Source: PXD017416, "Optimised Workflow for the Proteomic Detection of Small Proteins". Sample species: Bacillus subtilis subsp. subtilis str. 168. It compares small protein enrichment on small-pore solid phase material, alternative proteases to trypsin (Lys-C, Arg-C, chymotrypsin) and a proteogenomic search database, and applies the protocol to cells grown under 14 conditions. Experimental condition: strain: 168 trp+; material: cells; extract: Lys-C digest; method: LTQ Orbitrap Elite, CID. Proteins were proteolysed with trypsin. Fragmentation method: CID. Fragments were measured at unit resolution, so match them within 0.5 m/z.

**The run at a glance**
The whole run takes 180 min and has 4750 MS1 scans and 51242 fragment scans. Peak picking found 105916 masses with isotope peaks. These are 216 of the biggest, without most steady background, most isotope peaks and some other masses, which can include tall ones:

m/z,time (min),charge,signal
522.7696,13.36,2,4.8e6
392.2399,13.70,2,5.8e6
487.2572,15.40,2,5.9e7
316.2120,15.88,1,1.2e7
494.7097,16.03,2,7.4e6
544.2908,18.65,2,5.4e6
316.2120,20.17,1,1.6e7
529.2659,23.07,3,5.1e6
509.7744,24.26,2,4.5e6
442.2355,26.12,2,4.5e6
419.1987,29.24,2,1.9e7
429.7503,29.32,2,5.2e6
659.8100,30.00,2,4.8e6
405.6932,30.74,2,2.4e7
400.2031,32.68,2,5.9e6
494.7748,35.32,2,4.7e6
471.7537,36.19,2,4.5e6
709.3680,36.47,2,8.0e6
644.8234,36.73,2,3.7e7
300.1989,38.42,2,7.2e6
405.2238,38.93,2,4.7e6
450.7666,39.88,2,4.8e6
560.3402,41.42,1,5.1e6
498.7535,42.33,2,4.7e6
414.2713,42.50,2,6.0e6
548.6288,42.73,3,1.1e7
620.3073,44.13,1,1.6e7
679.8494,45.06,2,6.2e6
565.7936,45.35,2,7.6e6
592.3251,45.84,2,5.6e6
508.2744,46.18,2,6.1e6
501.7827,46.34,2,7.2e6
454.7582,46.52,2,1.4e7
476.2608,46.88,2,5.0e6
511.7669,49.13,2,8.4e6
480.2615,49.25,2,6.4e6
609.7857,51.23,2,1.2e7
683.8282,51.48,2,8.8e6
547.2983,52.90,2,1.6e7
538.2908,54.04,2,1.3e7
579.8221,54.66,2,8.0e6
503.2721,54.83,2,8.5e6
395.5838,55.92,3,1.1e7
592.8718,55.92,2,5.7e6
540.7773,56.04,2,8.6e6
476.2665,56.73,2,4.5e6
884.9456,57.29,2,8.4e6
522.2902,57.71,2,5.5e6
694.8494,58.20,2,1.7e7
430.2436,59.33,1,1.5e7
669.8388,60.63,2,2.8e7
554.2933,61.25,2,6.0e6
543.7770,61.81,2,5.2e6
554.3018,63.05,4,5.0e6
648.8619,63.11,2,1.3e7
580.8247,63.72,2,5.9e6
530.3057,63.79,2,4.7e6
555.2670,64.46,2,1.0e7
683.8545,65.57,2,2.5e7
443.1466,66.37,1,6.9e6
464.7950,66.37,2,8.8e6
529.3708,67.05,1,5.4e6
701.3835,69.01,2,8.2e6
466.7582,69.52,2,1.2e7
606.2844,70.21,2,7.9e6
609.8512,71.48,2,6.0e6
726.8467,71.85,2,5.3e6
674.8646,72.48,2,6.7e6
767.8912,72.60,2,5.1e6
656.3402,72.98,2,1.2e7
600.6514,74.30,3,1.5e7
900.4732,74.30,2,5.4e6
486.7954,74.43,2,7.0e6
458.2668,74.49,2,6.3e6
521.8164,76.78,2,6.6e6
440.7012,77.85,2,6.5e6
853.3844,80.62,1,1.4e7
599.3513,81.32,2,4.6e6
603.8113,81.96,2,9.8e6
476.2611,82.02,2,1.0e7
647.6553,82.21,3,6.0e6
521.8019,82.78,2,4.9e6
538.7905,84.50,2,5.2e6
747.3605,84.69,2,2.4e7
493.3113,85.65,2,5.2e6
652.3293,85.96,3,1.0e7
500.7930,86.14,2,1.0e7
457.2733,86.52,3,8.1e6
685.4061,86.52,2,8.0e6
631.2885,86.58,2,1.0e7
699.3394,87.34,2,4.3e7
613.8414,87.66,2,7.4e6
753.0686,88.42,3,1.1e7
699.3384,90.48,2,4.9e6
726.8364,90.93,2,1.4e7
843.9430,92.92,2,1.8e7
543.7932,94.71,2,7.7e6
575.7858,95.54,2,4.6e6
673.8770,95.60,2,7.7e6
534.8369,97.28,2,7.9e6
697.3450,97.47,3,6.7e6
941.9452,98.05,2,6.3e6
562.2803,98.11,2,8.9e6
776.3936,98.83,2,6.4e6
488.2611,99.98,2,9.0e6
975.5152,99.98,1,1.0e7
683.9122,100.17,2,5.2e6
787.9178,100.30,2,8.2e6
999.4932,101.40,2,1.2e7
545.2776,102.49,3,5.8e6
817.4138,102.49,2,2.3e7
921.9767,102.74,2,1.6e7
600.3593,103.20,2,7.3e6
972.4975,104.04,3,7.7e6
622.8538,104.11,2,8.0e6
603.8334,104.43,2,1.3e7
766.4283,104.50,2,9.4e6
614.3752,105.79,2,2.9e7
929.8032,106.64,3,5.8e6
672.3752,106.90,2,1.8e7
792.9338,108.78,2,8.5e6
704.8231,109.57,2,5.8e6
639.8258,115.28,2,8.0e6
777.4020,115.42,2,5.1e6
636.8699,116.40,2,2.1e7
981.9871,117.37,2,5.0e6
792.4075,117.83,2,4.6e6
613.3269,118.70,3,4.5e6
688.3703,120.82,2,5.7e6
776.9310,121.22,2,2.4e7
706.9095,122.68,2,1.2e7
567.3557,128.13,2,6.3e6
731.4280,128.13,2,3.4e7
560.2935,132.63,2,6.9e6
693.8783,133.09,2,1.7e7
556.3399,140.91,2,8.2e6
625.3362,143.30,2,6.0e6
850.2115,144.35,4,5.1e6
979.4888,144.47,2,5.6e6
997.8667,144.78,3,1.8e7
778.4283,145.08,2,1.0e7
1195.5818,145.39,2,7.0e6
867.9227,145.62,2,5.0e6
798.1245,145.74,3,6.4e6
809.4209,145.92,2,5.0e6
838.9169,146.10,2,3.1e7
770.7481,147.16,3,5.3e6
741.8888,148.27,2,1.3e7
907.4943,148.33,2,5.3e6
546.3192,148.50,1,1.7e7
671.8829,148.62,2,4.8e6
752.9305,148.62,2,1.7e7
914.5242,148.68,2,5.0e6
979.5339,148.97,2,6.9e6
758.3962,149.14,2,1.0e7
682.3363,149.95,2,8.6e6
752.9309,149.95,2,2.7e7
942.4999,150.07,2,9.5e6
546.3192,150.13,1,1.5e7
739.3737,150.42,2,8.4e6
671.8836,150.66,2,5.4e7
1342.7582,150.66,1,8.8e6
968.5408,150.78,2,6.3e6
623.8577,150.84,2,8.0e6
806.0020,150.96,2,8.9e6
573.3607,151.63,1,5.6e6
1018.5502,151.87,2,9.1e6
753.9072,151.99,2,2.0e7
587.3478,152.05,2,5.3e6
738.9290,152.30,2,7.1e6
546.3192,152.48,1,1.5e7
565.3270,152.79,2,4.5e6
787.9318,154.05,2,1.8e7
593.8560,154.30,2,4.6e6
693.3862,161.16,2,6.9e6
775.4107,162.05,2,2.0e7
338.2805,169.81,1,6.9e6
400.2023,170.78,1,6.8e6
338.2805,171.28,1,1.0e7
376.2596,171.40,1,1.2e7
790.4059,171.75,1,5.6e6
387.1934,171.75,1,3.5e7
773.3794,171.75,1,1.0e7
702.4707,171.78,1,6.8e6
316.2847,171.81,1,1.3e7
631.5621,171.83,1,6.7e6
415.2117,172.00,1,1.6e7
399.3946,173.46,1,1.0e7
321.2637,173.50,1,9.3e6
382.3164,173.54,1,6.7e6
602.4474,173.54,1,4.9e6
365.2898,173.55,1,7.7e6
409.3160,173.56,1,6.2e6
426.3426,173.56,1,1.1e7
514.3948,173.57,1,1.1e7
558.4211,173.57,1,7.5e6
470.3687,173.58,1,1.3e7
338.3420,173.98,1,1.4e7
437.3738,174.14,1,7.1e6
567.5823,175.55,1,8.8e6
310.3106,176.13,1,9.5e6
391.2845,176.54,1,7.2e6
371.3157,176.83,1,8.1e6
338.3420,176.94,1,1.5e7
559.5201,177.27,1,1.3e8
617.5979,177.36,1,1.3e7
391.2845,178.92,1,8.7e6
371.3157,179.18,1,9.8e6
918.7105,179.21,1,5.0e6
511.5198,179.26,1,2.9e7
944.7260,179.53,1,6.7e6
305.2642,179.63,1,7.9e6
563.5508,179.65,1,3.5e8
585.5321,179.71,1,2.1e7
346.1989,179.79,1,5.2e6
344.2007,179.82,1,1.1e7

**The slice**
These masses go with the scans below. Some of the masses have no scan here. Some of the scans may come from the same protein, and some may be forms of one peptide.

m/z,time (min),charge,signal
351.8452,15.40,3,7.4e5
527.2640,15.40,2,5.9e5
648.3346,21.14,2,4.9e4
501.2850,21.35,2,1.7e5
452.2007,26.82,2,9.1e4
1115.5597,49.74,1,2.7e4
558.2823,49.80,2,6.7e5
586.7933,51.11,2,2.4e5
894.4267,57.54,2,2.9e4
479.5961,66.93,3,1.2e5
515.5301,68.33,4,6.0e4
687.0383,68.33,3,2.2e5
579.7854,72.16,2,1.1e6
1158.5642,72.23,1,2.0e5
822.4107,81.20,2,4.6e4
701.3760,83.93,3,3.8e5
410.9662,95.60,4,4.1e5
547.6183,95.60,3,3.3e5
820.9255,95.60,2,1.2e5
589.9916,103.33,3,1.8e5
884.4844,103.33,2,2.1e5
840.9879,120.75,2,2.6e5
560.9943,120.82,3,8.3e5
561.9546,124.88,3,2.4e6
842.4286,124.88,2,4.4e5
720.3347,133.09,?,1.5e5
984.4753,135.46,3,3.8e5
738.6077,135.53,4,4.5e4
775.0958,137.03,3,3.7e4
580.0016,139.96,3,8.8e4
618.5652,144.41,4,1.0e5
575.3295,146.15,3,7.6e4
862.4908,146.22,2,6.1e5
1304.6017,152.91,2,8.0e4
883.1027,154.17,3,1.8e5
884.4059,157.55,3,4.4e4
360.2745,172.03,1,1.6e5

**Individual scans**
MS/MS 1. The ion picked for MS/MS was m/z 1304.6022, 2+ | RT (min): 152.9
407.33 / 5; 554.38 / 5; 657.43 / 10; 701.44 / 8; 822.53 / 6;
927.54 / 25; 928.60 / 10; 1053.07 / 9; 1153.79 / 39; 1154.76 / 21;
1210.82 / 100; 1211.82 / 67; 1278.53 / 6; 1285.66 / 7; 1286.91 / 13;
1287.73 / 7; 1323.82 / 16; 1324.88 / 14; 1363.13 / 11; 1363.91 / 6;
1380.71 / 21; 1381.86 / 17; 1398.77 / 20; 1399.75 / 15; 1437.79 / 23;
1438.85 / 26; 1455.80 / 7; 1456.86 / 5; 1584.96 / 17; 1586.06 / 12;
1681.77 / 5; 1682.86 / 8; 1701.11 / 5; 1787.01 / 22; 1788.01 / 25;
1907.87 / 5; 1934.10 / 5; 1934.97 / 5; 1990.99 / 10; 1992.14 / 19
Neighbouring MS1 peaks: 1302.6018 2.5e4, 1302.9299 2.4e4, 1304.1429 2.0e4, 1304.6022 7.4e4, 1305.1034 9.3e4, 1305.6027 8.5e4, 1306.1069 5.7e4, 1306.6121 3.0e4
Fragment annotation:
mz,ion
407.33,y3
554.38,y4
657.43,b6-H2O
701.44,y5
822.53,b7
927.54,y7
928.60,y7+i
1153.79,y9
1154.76,y9+i
1210.82,y10
1211.82,y10+i
1285.66,b11
1323.82,y11
1324.88,y11+i
1380.71,b12-H2O
1381.86,b12-H2O+i
1398.77,b12
1399.75,b12+i
1437.79,y12
1438.85,b13-NH3
1455.80,b13
1456.86,b13+i
1584.96,y13
1586.06,y13+i
1681.77,b15
1682.86,y14-NH3
1787.01,y15
1788.01,y15+i
1907.87,b17
1934.10,y16
1934.97,y16+i
1990.99,y17
Top hit: EMEDLGFSDFNLGPEPEFFLFK
Estimated confidence: near certain
Other possibilities: none close
Protein: Glutamine synthetase (glnA, P12425)

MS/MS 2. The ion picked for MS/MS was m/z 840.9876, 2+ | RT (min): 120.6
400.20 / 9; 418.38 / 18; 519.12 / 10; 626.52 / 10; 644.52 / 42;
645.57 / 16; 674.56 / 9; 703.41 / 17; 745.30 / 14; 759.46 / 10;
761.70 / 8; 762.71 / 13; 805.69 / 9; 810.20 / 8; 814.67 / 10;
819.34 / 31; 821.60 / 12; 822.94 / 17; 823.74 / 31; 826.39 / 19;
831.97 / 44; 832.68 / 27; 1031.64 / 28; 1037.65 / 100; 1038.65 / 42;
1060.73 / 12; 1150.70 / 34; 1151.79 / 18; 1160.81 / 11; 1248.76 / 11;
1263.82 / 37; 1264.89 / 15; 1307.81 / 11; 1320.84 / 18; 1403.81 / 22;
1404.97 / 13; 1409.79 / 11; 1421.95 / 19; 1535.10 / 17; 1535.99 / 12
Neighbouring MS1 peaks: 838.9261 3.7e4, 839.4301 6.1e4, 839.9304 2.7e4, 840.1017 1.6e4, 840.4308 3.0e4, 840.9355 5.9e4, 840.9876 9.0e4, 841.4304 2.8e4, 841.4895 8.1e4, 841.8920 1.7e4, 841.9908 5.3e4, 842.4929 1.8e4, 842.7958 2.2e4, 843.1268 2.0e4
Fragment annotation:
mz,ion
418.38,y4
626.52,y6-H2O
644.52,y6
645.57,y6+i
674.56,b5
759.46,y7
821.60,b6
831.97,precursor-H2O(2+)
1037.65,b8
1038.65,b8+i
1150.70,b9
1151.79,b9+i
1248.76,y11
1263.82,b10
1264.89,b10+i
1320.84,b11
1403.81,b12-H2O
1421.95,b12
1535.10,b13
1535.99,b13+i
Top hit: YIRLQFTDILGTIK
Estimated confidence: near certain
Other possibilities: none close
Protein: Glutamine synthetase (glnA, P12425)

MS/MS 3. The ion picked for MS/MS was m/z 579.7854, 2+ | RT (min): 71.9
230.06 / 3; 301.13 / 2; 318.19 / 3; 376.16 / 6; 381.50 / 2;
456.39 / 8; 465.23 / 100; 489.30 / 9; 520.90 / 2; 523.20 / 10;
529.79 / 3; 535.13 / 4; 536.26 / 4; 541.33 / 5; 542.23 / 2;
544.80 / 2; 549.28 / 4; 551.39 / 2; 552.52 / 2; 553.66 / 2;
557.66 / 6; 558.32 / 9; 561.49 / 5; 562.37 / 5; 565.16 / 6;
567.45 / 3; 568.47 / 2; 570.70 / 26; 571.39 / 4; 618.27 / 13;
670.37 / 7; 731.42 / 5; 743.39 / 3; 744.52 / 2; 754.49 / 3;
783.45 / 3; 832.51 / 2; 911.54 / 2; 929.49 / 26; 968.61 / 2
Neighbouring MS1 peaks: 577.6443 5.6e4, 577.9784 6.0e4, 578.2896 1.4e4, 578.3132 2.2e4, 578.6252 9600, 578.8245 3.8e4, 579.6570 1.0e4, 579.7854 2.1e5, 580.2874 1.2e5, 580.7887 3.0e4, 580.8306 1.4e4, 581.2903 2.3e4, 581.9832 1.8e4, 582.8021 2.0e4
Fragment annotation:
mz,ion
230.06,b2
376.16,y3
465.23,y8(2+)
489.30,y4
523.20,b5-H2O
529.79,y9(2+)
541.33,b5
542.23,b5+i
570.70,precursor-H2O(2+)
618.27,y5
670.37,b6
731.42,y6
783.45,b7
832.51,y7
911.54,y8-H2O
929.49,y8
Top hit: (carb)-GEPTLELNDK
Estimated confidence: very likely
Other possibilities: none close
Protein: Glutamine synthetase (glnA, P12425)

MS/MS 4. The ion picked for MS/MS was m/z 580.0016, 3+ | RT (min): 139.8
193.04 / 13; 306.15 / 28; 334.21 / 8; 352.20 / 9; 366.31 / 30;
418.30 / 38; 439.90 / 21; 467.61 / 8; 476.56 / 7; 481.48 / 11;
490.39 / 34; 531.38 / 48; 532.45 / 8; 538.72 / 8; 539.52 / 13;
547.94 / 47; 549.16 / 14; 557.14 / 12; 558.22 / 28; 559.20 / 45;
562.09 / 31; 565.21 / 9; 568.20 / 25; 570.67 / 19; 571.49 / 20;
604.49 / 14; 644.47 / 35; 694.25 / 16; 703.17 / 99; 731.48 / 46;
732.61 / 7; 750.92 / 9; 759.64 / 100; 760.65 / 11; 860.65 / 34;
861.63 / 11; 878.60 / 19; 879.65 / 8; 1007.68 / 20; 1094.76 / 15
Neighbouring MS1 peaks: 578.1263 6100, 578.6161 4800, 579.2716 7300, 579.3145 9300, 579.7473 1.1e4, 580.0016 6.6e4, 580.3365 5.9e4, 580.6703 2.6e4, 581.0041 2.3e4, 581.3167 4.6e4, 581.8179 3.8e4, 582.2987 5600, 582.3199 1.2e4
Relative to scan 2, this peptide measures about 57.02 Da heavier. Shared peaks include scan 2's y4 and y6. Moved by the same mass: that scan's b5 to 731.48, b6 to 878.60, b8 to 1094.76.
Fragment annotation:
mz,ion
306.15,a2
334.21,b2
366.31,b5(2+)
418.30,y4
439.90,b6(2+)
481.48,b7-H2O(2+)
490.39,b3 or b7(2+)
531.38,y5
532.45,y5+i
538.72,b8-H2O(2+)
547.94,b8(2+)
568.20,y10(2+)
604.49,b9(2+)
644.47,y6
694.25,y12-H2O(2+)
703.17,y12(2+)
731.48,b5
732.61,b5+i
759.64,y7 or y13(2+)
860.65,y8
861.63,y8+i
878.60,b6
879.65,b6+i
1007.68,y9
1094.76,b8
Top hit: (cam)-YIRLQFTDILGTIK
Estimated confidence: likely
Other possibilities: none close
Protein: Glutamine synthetase (glnA, P12425), if the peptide is right

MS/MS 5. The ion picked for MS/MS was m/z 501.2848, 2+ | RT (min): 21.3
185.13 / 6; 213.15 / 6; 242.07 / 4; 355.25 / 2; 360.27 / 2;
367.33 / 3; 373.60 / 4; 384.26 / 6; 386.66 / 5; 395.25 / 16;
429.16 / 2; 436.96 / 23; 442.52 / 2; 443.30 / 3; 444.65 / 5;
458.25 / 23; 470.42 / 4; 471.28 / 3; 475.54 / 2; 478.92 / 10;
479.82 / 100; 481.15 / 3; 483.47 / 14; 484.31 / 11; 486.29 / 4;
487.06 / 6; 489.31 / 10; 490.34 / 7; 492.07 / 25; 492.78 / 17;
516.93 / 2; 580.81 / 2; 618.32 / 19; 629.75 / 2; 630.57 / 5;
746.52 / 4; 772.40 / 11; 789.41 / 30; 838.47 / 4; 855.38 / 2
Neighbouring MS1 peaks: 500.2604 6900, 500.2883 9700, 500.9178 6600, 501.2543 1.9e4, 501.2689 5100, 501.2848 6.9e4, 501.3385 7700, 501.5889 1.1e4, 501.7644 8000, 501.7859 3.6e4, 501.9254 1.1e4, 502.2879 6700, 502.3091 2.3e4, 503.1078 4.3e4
Fragment annotation:
mz,ion
185.13,a2
213.15,b2
360.27,y3
367.33,b3-NH3
384.26,b3
395.25,y6(2+)
489.31,y4
492.07,precursor-H2O(2+)
618.32,y5
772.40,y6-NH3
789.41,y6
838.47,b7-NH3
855.38,b7
Top hit: LVK(carb)EENVK
Estimated confidence: very likely
Other possibilities: none close
Protein: Glutamine synthetase (glnA, P12425)

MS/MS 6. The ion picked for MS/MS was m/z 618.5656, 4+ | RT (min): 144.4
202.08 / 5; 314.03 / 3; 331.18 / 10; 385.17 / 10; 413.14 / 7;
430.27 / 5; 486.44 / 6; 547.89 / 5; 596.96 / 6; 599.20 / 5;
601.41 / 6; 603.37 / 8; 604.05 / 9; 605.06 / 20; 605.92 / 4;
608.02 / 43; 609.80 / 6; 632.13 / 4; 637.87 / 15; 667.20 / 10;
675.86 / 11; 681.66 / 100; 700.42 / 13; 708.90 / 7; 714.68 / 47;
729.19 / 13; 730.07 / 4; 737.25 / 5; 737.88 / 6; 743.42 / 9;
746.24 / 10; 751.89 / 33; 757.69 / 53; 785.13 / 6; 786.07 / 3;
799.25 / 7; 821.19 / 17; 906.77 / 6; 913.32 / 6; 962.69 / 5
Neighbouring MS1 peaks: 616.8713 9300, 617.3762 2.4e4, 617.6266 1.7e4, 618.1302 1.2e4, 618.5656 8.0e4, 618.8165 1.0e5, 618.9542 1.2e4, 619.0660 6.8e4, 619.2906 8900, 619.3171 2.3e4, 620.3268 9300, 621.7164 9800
Fragment annotation:
mz,ion
202.08,b2
314.03,b3-NH3
331.18,b3
413.14,b4-NH3
430.27,b4
486.44,y12(3+)
601.41,b11(2+)
605.06,y15(3+)
637.87,y16(3+)
681.66,y17(3+)
700.42,y11(2+)
714.68,y18(3+)
729.19,y12(2+)
757.69,y19(3+)
821.19,y14(2+)
906.77,y15(2+)
Top hit: SNEVMVK(carb)ALGEHLFEHFIEAK
Estimated confidence: very likely
Other possibilities: none close
Protein: Glutamine synthetase (glnA, P12425)

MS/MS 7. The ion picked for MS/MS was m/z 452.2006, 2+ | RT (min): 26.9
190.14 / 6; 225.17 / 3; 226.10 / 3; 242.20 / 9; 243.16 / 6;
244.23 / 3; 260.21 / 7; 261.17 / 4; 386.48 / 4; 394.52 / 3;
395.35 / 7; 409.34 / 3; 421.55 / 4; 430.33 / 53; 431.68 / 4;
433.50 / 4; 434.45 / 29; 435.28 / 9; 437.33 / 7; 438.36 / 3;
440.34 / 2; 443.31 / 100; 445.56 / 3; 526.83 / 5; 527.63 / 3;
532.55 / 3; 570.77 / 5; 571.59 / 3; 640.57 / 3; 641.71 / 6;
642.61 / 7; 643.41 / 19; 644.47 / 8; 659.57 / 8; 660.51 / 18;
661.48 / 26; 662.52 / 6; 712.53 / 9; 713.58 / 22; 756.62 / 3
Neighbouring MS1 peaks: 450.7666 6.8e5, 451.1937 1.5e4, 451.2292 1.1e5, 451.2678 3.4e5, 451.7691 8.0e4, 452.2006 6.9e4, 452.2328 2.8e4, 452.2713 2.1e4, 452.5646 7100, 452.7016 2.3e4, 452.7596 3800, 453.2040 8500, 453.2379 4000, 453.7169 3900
Fragment annotation: none
Top hit: none found

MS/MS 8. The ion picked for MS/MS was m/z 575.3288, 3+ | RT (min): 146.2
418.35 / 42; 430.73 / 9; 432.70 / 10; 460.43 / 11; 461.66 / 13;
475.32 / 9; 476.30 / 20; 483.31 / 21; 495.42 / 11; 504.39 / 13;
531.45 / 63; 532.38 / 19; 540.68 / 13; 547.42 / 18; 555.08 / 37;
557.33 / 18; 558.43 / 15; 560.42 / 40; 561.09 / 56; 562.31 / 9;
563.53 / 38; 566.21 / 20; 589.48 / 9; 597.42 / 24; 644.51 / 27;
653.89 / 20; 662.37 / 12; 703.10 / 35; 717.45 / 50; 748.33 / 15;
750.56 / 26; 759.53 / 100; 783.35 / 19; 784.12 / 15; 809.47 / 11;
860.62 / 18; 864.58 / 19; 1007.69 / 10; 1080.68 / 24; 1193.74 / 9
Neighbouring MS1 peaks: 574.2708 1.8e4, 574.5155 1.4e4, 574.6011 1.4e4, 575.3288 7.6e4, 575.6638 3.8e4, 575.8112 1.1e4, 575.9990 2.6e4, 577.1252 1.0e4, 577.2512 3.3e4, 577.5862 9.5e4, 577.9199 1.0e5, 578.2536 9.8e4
Relative to scan 2, the neutral mass is about 43.00 Da heavier. Shared peaks include that scan's y4 and y6. Shifted by that mass: scan 2's b5 to 717.45, b6 to 864.58, b8 to 1080.68, b9 to 1193.74.
Fragment annotation:
mz,ion
418.35,y4
430.73,y8(2+)
476.30,b3
483.31,b7(2+)
495.42,y9-H2O(2+)
504.39,y9(2+)
531.45,y5
532.38,y5+i
589.48,b4
597.42,b9(2+)
644.51,y6
653.89,b10(2+)
703.10,y12(2+)
717.45,b5
750.56,y13-H2O(2+)
759.53,y7 or y13(2+)
860.62,y8
864.58,b6
1007.69,y9
1080.68,b8
1193.74,b9
Top hit: (carb)-YIRLQFTDILGTIK
Estimated confidence: likely
Other possibilities: none close
Protein: Glutamine synthetase (glnA, P12425), if the peptide is right

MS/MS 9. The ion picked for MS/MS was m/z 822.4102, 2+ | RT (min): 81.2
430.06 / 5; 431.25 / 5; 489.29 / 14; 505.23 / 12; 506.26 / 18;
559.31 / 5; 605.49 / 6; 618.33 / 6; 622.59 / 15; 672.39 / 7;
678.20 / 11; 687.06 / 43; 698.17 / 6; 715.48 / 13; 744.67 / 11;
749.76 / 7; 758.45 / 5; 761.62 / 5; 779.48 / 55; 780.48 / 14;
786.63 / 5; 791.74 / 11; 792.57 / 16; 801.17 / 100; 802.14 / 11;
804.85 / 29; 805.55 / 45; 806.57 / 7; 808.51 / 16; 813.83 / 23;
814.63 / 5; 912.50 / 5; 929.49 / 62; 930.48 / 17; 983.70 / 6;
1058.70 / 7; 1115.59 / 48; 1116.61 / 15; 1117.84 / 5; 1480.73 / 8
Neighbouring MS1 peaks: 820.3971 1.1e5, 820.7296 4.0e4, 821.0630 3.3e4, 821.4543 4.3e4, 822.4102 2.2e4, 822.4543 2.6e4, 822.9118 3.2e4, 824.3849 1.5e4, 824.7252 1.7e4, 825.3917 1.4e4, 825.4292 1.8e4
Relative to scan 3, this peptide measures about 485.25 Da heavier. Shared peaks include that scan's y4, y5 and y8. Moved by the same mass: that scan's b2 to 715.48 (b6 here).
Fragment annotation:
mz,ion
489.29,y4
618.33,y5
622.59,y11(2+)
687.06,y12(2+)
698.17,b6-NH3
715.48,b6
744.67,y13(2+)
912.50,y8-NH3
929.49,y8
930.48,y8+i
1058.70,y9
1115.59,y10
1116.61,y10+i
1480.73,b13-NH3
Top hit: (carb)-LDEKGEPTLELNDK
Estimated confidence: very likely
Other possibilities: none close
Protein: Glutamine synthetase (glnA, P12425)

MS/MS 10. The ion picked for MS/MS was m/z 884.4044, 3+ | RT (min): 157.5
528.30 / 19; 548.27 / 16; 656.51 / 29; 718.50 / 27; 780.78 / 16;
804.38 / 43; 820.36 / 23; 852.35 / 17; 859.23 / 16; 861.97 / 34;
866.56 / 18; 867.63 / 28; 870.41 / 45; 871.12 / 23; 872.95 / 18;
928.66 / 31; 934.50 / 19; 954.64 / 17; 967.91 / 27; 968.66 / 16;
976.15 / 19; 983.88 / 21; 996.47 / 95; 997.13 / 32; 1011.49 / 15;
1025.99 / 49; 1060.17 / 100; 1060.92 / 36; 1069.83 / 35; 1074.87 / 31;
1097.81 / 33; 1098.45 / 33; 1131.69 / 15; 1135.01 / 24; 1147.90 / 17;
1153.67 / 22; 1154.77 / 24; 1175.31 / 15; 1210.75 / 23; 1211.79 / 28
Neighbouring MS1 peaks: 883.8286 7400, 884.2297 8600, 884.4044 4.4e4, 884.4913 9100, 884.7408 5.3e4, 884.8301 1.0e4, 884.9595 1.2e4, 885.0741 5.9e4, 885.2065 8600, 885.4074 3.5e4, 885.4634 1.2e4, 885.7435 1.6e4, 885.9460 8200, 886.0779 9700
Fragment annotation:
mz,ion
548.27,b4
718.50,b6
934.50,b8-H2O
967.91,y16(2+)
976.15,b17(2+)
996.47,y17(2+)
1153.67,y9
1210.75,y10
Top hit: (carb)-EMEDLGFSDFNLGPEPEFFLFK
Estimated confidence: long shot
Other possibilities: none close
Protein: Glutamine synthetase (glnA, P12425), if the peptide is right

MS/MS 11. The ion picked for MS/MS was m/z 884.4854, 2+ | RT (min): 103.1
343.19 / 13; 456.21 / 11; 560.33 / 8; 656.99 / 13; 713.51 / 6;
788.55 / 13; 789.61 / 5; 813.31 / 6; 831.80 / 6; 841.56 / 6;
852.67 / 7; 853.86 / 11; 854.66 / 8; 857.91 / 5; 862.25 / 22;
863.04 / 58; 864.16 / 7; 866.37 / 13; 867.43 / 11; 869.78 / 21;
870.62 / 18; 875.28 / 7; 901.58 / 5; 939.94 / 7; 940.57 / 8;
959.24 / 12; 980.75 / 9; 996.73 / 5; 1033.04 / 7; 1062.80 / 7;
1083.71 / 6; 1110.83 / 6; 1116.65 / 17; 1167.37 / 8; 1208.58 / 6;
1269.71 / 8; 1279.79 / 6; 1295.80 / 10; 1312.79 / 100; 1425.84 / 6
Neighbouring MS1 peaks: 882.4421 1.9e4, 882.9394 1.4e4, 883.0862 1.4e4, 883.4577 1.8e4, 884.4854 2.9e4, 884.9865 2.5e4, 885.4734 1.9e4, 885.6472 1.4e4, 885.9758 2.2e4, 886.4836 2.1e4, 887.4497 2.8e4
Fragment annotation:
mz,ion
343.19,b3
456.21,b4
560.33,y5
656.99,y12(2+)
788.55,y7
789.61,y7+i
901.58,y8
980.75,b9
1116.65,y10
1208.58,b11
1279.79,b12
1295.80,y12-NH3
1312.79,y12
1425.84,y13
Top hit: NVEIPVSQLGK(carb)ALDNK
Estimated confidence: toss-up
Other possibilities: none close
Protein: Glutamine synthetase (glnA, P12425), if the peptide is right

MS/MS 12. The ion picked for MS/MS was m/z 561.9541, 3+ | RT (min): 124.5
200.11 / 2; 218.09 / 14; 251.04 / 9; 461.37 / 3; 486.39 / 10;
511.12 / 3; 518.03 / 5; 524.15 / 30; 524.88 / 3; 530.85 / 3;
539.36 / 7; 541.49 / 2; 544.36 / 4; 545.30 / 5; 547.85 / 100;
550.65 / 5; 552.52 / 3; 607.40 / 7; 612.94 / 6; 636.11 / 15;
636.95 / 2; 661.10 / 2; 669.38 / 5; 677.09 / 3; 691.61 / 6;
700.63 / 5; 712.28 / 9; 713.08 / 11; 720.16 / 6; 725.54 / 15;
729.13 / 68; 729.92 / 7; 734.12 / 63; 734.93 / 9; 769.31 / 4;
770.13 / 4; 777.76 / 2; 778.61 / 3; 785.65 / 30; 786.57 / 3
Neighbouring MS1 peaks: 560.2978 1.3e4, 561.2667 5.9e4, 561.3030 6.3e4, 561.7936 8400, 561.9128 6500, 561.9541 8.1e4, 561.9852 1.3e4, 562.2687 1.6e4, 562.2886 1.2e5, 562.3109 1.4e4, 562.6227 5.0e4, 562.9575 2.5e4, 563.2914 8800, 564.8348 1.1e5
Compared with scan 6, this peptide measures about 787.39 Da lighter. Recurring here: scan 6's y11(2+), y12(2+) and y12(3+).
Fragment annotation:
mz,ion
218.09,y2
486.39,y12(3+)
524.15,y13(3+)
539.36,b9(2+)
607.40,y5
612.94,b10(2+)
636.11,y10(2+)
669.38,b11(2+)
700.63,y11(2+)
729.13,y12(2+)
734.12,b12(2+)
785.65,y13(2+)
Top hit: (carb)-ALGEHLFEHFIEAK
Estimated confidence: very likely
Other possibilities: none close
Protein: Glutamine synthetase (glnA, P12425)

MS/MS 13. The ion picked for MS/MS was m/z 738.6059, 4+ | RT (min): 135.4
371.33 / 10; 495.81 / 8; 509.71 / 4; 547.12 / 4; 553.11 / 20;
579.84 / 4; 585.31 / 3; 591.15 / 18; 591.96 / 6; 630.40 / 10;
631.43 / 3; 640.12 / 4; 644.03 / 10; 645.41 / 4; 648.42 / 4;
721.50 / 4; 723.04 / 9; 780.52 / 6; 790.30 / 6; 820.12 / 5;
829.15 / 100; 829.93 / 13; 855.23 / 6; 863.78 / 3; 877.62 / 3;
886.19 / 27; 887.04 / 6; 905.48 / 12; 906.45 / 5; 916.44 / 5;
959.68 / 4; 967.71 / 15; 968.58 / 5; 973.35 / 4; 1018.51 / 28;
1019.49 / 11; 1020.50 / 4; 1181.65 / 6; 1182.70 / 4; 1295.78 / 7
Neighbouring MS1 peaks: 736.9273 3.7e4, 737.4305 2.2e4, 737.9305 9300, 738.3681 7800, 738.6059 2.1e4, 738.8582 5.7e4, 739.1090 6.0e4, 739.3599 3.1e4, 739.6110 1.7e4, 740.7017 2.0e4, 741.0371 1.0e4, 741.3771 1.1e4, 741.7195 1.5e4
Fragment annotation:
mz,ion
371.33,y6(2+)
509.71,b8(2+)
553.11,y15(3+)
591.15,y16(3+) or b9(2+)
630.40,b5
631.43,b5+i
644.03,y11(2+)
648.42,b10(2+)
723.04,y13(2+)
780.52,y14(2+)
790.30,b6
829.15,y15(2+)
886.19,y16(2+)
905.48,b7
906.45,b7+i
967.71,y17(2+)
1018.51,b8
1019.49,b8+i
1181.65,b9
1182.70,b9+i
1295.78,b10
Top hit: (carb)-VARFIC(cam)DIYNPDGTPFEGDPRNNLK
Estimated confidence: long shot
Other possibilities: none close
Protein: Glutamine synthetase (glnA, P12425), if the peptide is right

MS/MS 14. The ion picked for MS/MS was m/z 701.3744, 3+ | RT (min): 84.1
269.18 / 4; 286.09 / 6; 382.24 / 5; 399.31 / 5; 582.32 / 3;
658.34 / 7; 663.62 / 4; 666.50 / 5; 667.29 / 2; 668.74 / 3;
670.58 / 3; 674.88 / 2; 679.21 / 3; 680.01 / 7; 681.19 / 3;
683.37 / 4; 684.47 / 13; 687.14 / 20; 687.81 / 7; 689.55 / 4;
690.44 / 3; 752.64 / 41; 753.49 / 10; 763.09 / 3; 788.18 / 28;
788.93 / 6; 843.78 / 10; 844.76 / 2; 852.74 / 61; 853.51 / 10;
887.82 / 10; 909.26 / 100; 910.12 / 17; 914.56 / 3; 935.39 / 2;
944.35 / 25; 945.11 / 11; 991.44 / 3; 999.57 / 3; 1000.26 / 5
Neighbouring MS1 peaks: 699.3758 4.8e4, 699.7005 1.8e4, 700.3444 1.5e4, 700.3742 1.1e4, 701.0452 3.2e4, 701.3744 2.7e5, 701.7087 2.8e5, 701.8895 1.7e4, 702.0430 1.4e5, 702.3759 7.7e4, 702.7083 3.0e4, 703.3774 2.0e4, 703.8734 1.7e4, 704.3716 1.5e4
Fragment annotation:
mz,ion
269.18,b2-NH3
286.09,b2
382.24,b3-NH3
399.31,b3
582.32,b5-NH3
752.64,y13(2+)
788.18,y14(2+)
843.78,y15-H2O(2+) or y15-NH3(2+)
852.74,y15(2+)
909.26,y16(2+)
Top hit: (carb)-NKLEAPAPIDRNIYVMSK
Estimated confidence: long shot
Other possibilities: NK(carb)LEAPAPIDRNIYVMSK - long shot
Protein: Glutamine synthetase (glnA, P12425), if the peptide is right

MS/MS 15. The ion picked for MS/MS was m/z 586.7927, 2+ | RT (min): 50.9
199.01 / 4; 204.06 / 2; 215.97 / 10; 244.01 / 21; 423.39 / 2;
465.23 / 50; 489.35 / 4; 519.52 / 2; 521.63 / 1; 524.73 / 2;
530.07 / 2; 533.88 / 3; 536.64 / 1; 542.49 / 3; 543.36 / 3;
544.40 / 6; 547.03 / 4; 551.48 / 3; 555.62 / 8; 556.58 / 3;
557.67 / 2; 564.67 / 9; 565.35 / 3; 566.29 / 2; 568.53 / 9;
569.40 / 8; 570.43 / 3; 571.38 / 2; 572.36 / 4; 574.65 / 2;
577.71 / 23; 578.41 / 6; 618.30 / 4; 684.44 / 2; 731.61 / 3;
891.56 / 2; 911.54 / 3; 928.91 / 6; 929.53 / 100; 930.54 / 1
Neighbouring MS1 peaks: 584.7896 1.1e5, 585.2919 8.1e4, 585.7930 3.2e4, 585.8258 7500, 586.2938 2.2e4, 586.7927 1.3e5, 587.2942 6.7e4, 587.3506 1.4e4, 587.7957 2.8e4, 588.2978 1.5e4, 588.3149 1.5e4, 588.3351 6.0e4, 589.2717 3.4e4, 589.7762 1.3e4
Against scan 3, this peptide measures about 14.01 Da heavier. Shared peaks include scan 3's y4, y5, y6, y8 and y8(2+). Shifted by that mass: that scan's b2 to 244.01, b6 to 684.44.
Fragment annotation:
mz,ion
215.97,a2
244.01,b2
465.23,y8(2+)
489.35,y4
577.71,precursor-H2O(2+)
618.30,y5
684.44,b6
731.61,y6
929.53,y8
930.54,y8+i
Top hit: (cam)-GEPTLELNDK
Estimated confidence: likely
Other possibilities: none close
Protein: Glutamine synthetase (glnA, P12425), if the peptide is right

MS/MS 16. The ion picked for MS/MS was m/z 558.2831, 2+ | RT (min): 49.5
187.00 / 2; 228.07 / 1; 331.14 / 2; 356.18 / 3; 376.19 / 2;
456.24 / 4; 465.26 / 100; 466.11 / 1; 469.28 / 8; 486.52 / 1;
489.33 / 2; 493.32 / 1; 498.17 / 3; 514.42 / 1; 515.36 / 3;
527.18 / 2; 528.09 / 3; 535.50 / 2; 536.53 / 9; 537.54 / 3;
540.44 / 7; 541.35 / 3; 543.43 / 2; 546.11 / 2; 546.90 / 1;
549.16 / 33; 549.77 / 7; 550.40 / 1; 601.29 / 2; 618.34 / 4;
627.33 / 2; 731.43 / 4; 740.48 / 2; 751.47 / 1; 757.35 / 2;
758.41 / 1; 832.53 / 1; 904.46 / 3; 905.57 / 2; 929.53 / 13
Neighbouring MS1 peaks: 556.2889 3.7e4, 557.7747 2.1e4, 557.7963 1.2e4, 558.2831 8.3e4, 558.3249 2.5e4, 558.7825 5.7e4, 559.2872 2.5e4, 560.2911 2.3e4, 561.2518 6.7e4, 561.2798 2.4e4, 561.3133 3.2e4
Compared with scan 3, the neutral mass is about 43.00 Da lighter. The peaks in common include scan 3's y3, y4, y5, y6, y8 and y8(2+). Moved by the same mass: that scan's b5 to 498.17, b6 to 627.33, b7 to 740.48.
Fragment annotation:
mz,ion
376.19,y3
456.24,y8-H2O(2+)
465.26,y8(2+)
489.33,y4
498.17,b5
549.16,precursor-H2O(2+)
618.34,y5
627.33,b6
731.43,y6
740.48,b7
929.53,y8
Top hit: GEPTLELNDK
Estimated confidence: near certain
Other possibilities: none close
Protein: Glutamine synthetase (glnA, P12425)

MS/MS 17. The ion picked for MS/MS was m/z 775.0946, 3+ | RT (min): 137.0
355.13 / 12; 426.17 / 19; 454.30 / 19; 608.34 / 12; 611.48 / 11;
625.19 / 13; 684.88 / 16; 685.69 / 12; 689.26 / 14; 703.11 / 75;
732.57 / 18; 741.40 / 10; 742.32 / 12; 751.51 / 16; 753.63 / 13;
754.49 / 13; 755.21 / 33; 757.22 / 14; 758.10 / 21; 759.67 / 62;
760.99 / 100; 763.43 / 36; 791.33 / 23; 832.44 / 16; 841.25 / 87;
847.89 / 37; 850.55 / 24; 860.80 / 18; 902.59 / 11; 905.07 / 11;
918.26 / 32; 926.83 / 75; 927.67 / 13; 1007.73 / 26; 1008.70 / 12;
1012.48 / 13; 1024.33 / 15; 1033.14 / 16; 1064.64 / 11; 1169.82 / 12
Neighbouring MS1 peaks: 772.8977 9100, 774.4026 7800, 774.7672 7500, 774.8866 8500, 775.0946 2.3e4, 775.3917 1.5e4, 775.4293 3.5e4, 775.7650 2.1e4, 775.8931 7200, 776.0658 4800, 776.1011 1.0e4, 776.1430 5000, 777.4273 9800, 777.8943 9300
Fragment annotation:
mz,ion
454.30,b4-H2O
625.19,y11(2+)
703.11,y12(2+)
732.57,b11(2+) or y18(3+)
759.67,y7 or y13(2+)
841.25,y14(2+)
860.80,y8
902.59,b7-NH3
926.83,y15(2+)
1007.73,y9
1008.70,y9+i
Top hit: EENVK(carb)YIRLQFTDILGTIK
Estimated confidence: toss-up
Other possibilities: none close
Protein: Glutamine synthetase (glnA, P12425), if the peptide is right

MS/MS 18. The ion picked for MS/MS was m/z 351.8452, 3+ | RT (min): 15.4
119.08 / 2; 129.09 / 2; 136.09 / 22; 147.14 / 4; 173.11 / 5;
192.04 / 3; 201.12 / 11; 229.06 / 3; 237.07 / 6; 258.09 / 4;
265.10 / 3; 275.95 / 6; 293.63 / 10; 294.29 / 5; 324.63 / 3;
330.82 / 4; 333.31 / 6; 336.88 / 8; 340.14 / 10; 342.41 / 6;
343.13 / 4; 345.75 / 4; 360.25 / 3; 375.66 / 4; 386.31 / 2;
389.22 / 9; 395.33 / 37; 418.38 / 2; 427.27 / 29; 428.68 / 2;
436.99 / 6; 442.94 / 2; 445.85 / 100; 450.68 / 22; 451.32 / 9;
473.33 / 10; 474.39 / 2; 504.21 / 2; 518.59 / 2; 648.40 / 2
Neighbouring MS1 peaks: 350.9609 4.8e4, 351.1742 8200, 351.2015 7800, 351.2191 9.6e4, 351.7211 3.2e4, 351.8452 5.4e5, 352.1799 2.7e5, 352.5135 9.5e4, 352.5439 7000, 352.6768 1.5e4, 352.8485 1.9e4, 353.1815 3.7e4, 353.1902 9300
Fragment annotation:
mz,ion
129.09,y1-H2O
136.09,Imm-Y
147.14,y1
237.07,a2
265.10,b2
333.31,b5(2+)
389.22,y3
395.33,y6(2+)
445.85,y7(2+)
504.21,y4
Top hit: YTREDIEK
Estimated confidence: near certain
Other possibilities: none close
Protein: Glutamine synthetase (glnA, P12425)

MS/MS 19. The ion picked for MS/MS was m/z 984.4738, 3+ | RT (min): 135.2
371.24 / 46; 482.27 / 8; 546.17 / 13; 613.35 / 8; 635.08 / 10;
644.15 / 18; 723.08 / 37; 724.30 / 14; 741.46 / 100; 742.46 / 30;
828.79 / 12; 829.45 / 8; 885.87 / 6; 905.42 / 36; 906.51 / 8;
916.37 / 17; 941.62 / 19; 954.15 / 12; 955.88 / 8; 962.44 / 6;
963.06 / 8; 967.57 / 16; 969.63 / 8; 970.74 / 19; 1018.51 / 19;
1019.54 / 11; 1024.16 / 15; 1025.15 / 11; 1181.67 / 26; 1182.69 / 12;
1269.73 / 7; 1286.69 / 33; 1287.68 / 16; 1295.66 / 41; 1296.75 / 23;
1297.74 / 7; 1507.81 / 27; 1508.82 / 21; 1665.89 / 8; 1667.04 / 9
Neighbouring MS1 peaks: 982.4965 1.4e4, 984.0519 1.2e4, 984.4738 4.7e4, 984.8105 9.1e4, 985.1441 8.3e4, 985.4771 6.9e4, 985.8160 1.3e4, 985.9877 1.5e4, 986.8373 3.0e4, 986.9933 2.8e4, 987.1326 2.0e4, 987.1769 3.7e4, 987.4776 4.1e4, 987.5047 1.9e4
Fragment annotation:
mz,ion
371.24,y6(2+)
482.27,y13(3+)
613.35,b5-NH3
644.15,y11(2+)
723.08,y13(2+)
741.46,y6
742.46,y6+i
828.79,y15(2+)
885.87,y16(2+)
905.42,b7
906.51,b7+i
955.88,b16(2+)
967.57,y17(2+)
1018.51,b8
1019.54,b8+i
1024.16,y18(2+)
1181.67,b9
1182.69,b9+i
1269.73,y11-NH3
1286.69,y11
1287.68,y11+i
1295.66,b10
1296.75,b10+i
1507.81,b12
1508.82,b12+i
1665.89,b14
1667.04,b14+i
Top hit: (carb)-VARFIC(cam)DIYNPDGTPFEGDPRNNLK
Estimated confidence: long shot
Other possibilities: none close
Protein: Glutamine synthetase (glnA, P12425), if the peptide is right

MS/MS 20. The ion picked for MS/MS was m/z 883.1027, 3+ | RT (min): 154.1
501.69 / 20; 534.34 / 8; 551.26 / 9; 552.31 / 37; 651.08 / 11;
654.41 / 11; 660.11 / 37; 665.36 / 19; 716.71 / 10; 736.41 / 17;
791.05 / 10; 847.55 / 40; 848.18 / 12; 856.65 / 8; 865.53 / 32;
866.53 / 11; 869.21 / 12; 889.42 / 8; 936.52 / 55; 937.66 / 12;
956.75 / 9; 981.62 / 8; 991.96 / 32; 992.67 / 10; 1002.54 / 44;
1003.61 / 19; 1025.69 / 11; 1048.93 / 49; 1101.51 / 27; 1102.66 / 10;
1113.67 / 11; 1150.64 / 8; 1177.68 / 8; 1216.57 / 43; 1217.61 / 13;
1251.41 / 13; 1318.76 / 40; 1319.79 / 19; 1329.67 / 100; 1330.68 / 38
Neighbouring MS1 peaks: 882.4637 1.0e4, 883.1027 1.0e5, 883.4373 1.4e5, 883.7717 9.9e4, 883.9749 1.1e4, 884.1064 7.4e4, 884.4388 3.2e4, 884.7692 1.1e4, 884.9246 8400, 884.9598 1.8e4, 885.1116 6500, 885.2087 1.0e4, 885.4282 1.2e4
Fragment annotation:
mz,ion
501.69,b8(2+)
534.34,y4-H2O
551.26,b9(2+)
552.31,y4
651.08,y12-H2O(2+)
660.11,y12(2+)
665.36,y5
716.71,y13(2+)
736.41,y6
791.05,b14-H2O(2+)
847.55,b15-H2O(2+) or y7-H2O
856.65,b15(2+)
865.53,y7
866.53,y7+i
889.42,b7
936.52,y8
937.66,y8+i
956.75,b17(2+) or y18-H2O(2+)
991.96,b18(2+)
1002.54,b8
1003.61,b8+i
1048.93,b19(2+)
1101.51,b9
1102.66,b9+i
1150.64,y10
1177.68,b21(2+)
1216.57,b10
1217.61,b10+i
1251.41,b22(2+)
1318.76,y12
1319.79,y12+i
1329.67,b11
1330.68,b11+i
Top hit: (carb)-EERMENGIVDLPATLAEALEEFK
Estimated confidence: likely
Other possibilities: none close
Protein: Glutamine synthetase (glnA, P12425), if the peptide is right

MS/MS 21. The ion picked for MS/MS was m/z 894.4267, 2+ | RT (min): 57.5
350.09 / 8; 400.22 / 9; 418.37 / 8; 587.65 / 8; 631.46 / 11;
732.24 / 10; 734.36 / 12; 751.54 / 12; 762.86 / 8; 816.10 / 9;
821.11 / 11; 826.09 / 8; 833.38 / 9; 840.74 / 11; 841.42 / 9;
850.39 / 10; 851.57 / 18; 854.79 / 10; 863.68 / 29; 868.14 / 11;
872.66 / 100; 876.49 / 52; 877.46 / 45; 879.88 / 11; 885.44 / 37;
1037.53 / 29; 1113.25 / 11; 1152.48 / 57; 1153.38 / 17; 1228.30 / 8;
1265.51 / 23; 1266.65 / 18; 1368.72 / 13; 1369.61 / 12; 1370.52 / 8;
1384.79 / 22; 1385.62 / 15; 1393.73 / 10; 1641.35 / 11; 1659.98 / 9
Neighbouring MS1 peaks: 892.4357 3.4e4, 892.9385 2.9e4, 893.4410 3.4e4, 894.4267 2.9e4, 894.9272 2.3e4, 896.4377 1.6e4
Fragment annotation:
mz,ion
734.36,y6-NH3 or a7
751.54,y6
885.44,precursor-H2O(2+)
1037.53,b9
1113.25,y9
1152.48,b10
1153.38,b10+i
1265.51,b11
1266.65,b11+i
1368.72,y11
1369.61,y11+i
1393.73,b12
Top hit: (cam)-YAGAVRSC(cam)DDIQTFK
Estimated confidence: likely
Other possibilities: none close
Protein: Glutamine synthetase (glnA, P12425), if the peptide is right

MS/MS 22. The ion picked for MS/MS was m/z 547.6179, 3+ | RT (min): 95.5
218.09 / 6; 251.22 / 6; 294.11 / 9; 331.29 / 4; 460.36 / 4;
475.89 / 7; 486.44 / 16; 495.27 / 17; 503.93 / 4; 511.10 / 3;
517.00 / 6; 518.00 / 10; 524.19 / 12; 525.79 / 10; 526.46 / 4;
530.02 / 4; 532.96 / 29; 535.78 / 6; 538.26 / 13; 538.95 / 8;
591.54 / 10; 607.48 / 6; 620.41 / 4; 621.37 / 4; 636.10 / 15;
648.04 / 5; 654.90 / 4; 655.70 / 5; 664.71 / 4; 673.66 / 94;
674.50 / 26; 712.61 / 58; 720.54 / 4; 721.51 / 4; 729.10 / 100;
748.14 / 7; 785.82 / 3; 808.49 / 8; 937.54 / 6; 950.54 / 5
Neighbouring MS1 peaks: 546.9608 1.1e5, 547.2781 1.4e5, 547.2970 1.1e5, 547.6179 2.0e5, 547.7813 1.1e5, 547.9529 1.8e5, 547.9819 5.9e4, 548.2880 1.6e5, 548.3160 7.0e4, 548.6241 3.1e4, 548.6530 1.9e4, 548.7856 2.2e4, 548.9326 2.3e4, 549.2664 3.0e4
Against scan 12, the neutral mass is about 43.01 Da lighter. Shared peaks include scan 12's y2, y5, y10(2+), y12(2+), y12(3+) and y13(3+). Shifted by that mass, divided by the ion's charge: scan 12's b9(2+) to 518.00, b10(2+) to 591.54, b11(2+) to 648.04, b12(2+) to 712.61.
Fragment annotation:
mz,ion
218.09,y2
460.36,y4
486.44,y12(3+)
511.10,y8(2+)
518.00,b9(2+)
524.19,y13(3+)
591.54,b10(2+)
607.48,y5
636.10,y10(2+)
648.04,b11(2+)
712.61,b12(2+)
729.10,y12(2+)
748.14,b13(2+)
Top hit: ALGEHLFEHFIEAK
Estimated confidence: near certain
Other possibilities: none close
Protein: Glutamine synthetase (glnA, P12425)

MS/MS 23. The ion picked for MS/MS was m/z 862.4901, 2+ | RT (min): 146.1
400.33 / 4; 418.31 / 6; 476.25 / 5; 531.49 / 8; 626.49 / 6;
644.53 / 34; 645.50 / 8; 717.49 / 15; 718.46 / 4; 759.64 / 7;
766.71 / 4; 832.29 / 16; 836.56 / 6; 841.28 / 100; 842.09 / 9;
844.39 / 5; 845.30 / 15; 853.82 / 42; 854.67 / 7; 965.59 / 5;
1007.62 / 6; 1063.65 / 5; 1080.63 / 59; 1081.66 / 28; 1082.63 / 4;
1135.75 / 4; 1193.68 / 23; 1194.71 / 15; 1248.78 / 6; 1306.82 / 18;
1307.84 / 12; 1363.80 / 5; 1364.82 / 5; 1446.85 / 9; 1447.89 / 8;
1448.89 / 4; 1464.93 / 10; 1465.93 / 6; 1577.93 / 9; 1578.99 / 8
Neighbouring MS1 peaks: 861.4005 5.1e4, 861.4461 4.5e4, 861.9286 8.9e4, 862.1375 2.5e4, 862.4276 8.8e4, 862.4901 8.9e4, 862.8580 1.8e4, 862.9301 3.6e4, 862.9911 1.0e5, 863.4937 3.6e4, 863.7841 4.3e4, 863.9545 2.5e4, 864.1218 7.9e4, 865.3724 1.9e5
Compared with scan 2, this peptide measures about 43.00 Da heavier. Shared peaks include that scan's y4, y6 and y11. Shifted by that mass: that scan's b5 to 717.49, b8 to 1080.63, b9 to 1193.68, b10 to 1306.82, b11 to 1363.80.
Fragment annotation:
mz,ion
400.33,y4-H2O
418.31,y4
476.25,b3
531.49,y5
626.49,y6-H2O
644.53,y6
645.50,y6+i
717.49,b5
718.46,b5+i
836.56,a6
853.82,precursor-H2O(2+)
965.59,b7
1007.62,y9
1063.65,b8-NH3
1080.63,b8
1081.66,b8+i
1135.75,y10
1193.68,b9
1194.71,b9+i
1248.78,y11
1306.82,b10
1307.84,b10+i
1363.80,b11
1364.82,b11+i
1446.85,b12-H2O
1464.93,b12
1465.93,b12+i
1577.93,b13
1578.99,b13+i
Top hit: (carb)-YIRLQFTDILGTIK
Estimated confidence: very likely
Other possibilities: none close
Protein: Glutamine synthetase (glnA, P12425)

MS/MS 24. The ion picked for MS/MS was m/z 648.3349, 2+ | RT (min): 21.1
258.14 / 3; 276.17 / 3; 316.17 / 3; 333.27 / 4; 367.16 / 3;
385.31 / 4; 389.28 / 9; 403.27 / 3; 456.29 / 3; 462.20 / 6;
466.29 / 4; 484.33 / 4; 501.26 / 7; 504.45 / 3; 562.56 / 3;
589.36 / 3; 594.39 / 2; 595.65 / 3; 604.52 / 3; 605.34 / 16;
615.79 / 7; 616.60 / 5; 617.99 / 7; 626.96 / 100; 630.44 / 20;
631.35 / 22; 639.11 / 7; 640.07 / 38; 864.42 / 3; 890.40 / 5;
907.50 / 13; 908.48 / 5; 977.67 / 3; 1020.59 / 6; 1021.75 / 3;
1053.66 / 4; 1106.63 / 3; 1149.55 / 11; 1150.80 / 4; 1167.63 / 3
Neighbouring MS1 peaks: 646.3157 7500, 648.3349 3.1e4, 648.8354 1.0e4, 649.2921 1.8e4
Fragment annotation:
mz,ion
258.14,y2-H2O
276.17,y2
389.28,y3 or b3-NH3
504.45,y4
907.50,b7
908.48,b7+i
1020.59,b8
1021.75,b8+i
1053.66,y8
1149.55,b9
Top hit: (carb)-AKYTREDIEK
Estimated confidence: likely
Other possibilities: AK(carb)YTREDIEK - long shot
Protein: Glutamine synthetase (glnA, P12425)

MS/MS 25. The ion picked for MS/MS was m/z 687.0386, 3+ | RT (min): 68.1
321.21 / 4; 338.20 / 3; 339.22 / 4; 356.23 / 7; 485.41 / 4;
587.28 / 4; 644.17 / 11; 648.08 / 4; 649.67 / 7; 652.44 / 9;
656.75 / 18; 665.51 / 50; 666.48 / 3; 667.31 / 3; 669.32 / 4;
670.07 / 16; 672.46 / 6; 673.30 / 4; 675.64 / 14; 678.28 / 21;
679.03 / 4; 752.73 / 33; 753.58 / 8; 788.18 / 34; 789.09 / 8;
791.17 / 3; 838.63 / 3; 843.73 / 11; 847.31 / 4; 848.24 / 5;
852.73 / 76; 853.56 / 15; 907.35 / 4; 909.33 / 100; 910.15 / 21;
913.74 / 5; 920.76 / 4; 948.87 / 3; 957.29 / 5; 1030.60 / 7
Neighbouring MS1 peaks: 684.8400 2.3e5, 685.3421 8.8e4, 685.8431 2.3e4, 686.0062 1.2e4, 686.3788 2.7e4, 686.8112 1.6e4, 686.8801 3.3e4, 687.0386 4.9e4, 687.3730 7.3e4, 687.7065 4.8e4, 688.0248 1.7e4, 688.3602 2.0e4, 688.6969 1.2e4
Fragment annotation:
mz,ion
338.20,b3-H2O
339.22,b3-NH3
356.23,b3
485.41,b4
752.73,y13(2+)
788.18,y14(2+)
843.73,y15-H2O(2+)
848.24,b15(2+)
852.73,y15(2+)
909.33,y16(2+)
913.74,b16(2+)
957.29,b17(2+)
Top hit: NKLEAPAPIDRNIYVMSK
Estimated confidence: very likely
Other possibilities: none close
Protein: Glutamine synthetase (glnA, P12425)

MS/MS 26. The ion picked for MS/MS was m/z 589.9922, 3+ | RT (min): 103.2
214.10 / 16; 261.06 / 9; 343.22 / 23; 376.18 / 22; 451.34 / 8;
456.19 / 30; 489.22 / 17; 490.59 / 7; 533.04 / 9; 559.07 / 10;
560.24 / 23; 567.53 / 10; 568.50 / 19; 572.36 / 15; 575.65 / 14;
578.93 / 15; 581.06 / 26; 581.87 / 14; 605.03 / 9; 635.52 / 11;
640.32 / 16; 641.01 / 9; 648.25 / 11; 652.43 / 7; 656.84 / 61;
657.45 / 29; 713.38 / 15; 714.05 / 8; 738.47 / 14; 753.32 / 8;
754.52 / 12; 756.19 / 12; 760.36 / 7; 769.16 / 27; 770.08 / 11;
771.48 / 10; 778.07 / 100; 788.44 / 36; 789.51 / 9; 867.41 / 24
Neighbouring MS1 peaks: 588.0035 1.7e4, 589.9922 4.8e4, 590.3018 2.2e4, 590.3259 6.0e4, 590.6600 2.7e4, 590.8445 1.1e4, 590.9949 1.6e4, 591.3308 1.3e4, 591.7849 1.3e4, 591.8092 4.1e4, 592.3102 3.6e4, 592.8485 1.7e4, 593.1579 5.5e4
Fragment annotation:
mz,ion
214.10,b2
261.06,y2
343.22,b3
376.18,y3
451.34,y8(2+)
456.19,b4
489.22,y4
490.59,b9(2+)
559.07,y10(2+)
560.24,y5
605.03,b11(2+)
640.32,b12(2+)
652.43,b6
656.84,y12(2+)
713.38,y13(2+) or y6-H2O
754.52,b14(2+)
778.07,y14(2+)
788.44,y7
789.51,y7+i
867.41,b8
Top hit: NVEIPVSQLGK(carb)ALDNK
Estimated confidence: very likely
Other possibilities: none close
Protein: Glutamine synthetase (glnA, P12425)

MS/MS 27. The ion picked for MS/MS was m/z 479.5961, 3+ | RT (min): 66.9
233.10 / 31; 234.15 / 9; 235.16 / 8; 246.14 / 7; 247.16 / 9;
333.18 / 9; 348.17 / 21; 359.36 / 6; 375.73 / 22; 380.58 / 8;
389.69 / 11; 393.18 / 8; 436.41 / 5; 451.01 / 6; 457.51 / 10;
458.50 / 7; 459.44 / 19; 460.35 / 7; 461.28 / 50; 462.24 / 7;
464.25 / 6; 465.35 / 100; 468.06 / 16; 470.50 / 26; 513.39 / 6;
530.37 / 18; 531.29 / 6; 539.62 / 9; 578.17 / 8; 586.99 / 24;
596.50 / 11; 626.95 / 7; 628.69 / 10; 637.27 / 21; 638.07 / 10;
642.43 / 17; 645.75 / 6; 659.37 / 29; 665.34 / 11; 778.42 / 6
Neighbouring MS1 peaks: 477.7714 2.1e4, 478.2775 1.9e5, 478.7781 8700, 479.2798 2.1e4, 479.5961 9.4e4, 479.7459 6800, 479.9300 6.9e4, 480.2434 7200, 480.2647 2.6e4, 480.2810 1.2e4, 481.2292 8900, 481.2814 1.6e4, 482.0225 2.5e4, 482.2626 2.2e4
Relative to scan 18, the neutral mass is about 383.25 Da heavier. The peaks in common include that scan's b5(2+). Shifted by that mass, divided by the ion's charge: scan 18's y1 to 530.37 (y4 here), y6(2+) to 586.99 (y9(2+) here).
Fragment annotation:
mz,ion
246.14,y2
247.16,b2-H2O
333.18,b5(2+)
359.36,y3
389.69,b6(2+)
393.18,a3
513.39,y4-NH3
530.37,y4
531.29,y4+i
539.62,b8(2+)
586.99,y9(2+)
596.50,b9(2+)
645.75,b10(2+)
659.37,y5
665.34,b5
778.42,b6
Top hit: YTREDIEK(carb)LVK
Estimated confidence: very likely
Other possibilities: none close
Protein: Glutamine synthetase (glnA, P12425)

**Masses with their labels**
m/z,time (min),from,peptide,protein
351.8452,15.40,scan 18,YTREDIEK,glnA
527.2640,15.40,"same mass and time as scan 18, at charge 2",YTREDIEK,glnA
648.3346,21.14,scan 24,(carb)-AKYTREDIEK (site uncertain),glnA
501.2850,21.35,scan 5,LVK(carb)EENVK,glnA
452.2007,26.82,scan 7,no label,-
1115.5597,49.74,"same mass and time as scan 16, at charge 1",GEPTLELNDK,glnA
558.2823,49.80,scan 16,GEPTLELNDK,glnA
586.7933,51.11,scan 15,(cam)-GEPTLELNDK (uncertain),"glnA, if the peptide is right"
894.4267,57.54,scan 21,(cam)-YAGAVRSC(cam)DDIQTFK (uncertain),"glnA, if the peptide is right"
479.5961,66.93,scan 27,YTREDIEK(carb)LVK,glnA
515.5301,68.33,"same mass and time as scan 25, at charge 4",NKLEAPAPIDRNIYVMSK,glnA
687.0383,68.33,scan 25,NKLEAPAPIDRNIYVMSK,glnA
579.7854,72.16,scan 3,(carb)-GEPTLELNDK,glnA
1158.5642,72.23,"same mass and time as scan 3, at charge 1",(carb)-GEPTLELNDK,glnA
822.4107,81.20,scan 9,(carb)-LDEKGEPTLELNDK,glnA
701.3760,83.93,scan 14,(carb)-NKLEAPAPIDRNIYVMSK (only a guess),"glnA, if the peptide is right"
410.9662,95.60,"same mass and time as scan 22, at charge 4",ALGEHLFEHFIEAK,glnA
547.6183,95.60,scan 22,ALGEHLFEHFIEAK,glnA
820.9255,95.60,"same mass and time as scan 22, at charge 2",ALGEHLFEHFIEAK,glnA
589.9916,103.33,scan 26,NVEIPVSQLGK(carb)ALDNK,glnA
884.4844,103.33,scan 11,NVEIPVSQLGK(carb)ALDNK (only a guess),"glnA, if the peptide is right"
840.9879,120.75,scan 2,YIRLQFTDILGTIK,glnA
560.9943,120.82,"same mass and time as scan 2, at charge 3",YIRLQFTDILGTIK,glnA
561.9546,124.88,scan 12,(carb)-ALGEHLFEHFIEAK,glnA
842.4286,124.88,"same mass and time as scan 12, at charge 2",(carb)-ALGEHLFEHFIEAK,glnA
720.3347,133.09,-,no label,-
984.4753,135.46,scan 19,(carb)-VARFIC(cam)DIYNPDGTPFEGDPRNNLK (only a guess),"glnA, if the peptide is right"
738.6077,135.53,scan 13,(carb)-VARFIC(cam)DIYNPDGTPFEGDPRNNLK (only a guess),"glnA, if the peptide is right"
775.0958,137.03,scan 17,EENVK(carb)YIRLQFTDILGTIK (only a guess),"glnA, if the peptide is right"
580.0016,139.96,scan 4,(cam)-YIRLQFTDILGTIK (uncertain),"glnA, if the peptide is right"
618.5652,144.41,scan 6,SNEVMVK(carb)ALGEHLFEHFIEAK,glnA
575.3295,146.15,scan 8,(carb)-YIRLQFTDILGTIK (uncertain),"glnA, if the peptide is right"
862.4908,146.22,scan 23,(carb)-YIRLQFTDILGTIK,glnA
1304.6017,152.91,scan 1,EMEDLGFSDFNLGPEPEFFLFK,glnA
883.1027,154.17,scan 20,(carb)-EERMENGIVDLPATLAEALEEFK (uncertain),"glnA, if the peptide is right"
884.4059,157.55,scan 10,(carb)-EMEDLGFSDFNLGPEPEFFLFK (only a guess),"glnA, if the peptide is right"
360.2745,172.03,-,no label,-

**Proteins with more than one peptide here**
- Scans 1, 2, 3, 5, 6, 9, 12, 16, 18, 22, 23, 24, 25, 26 and 27: 12 peptides of Glutamine synthetase (glnA, P12425). These scans cover residues 2-49, 118-153, 360-377 and 401-421 of its 444 residues. Scans 4, 8, 10, 11, 13, 14, 15, 17, 19, 20 and 21 may belong here too.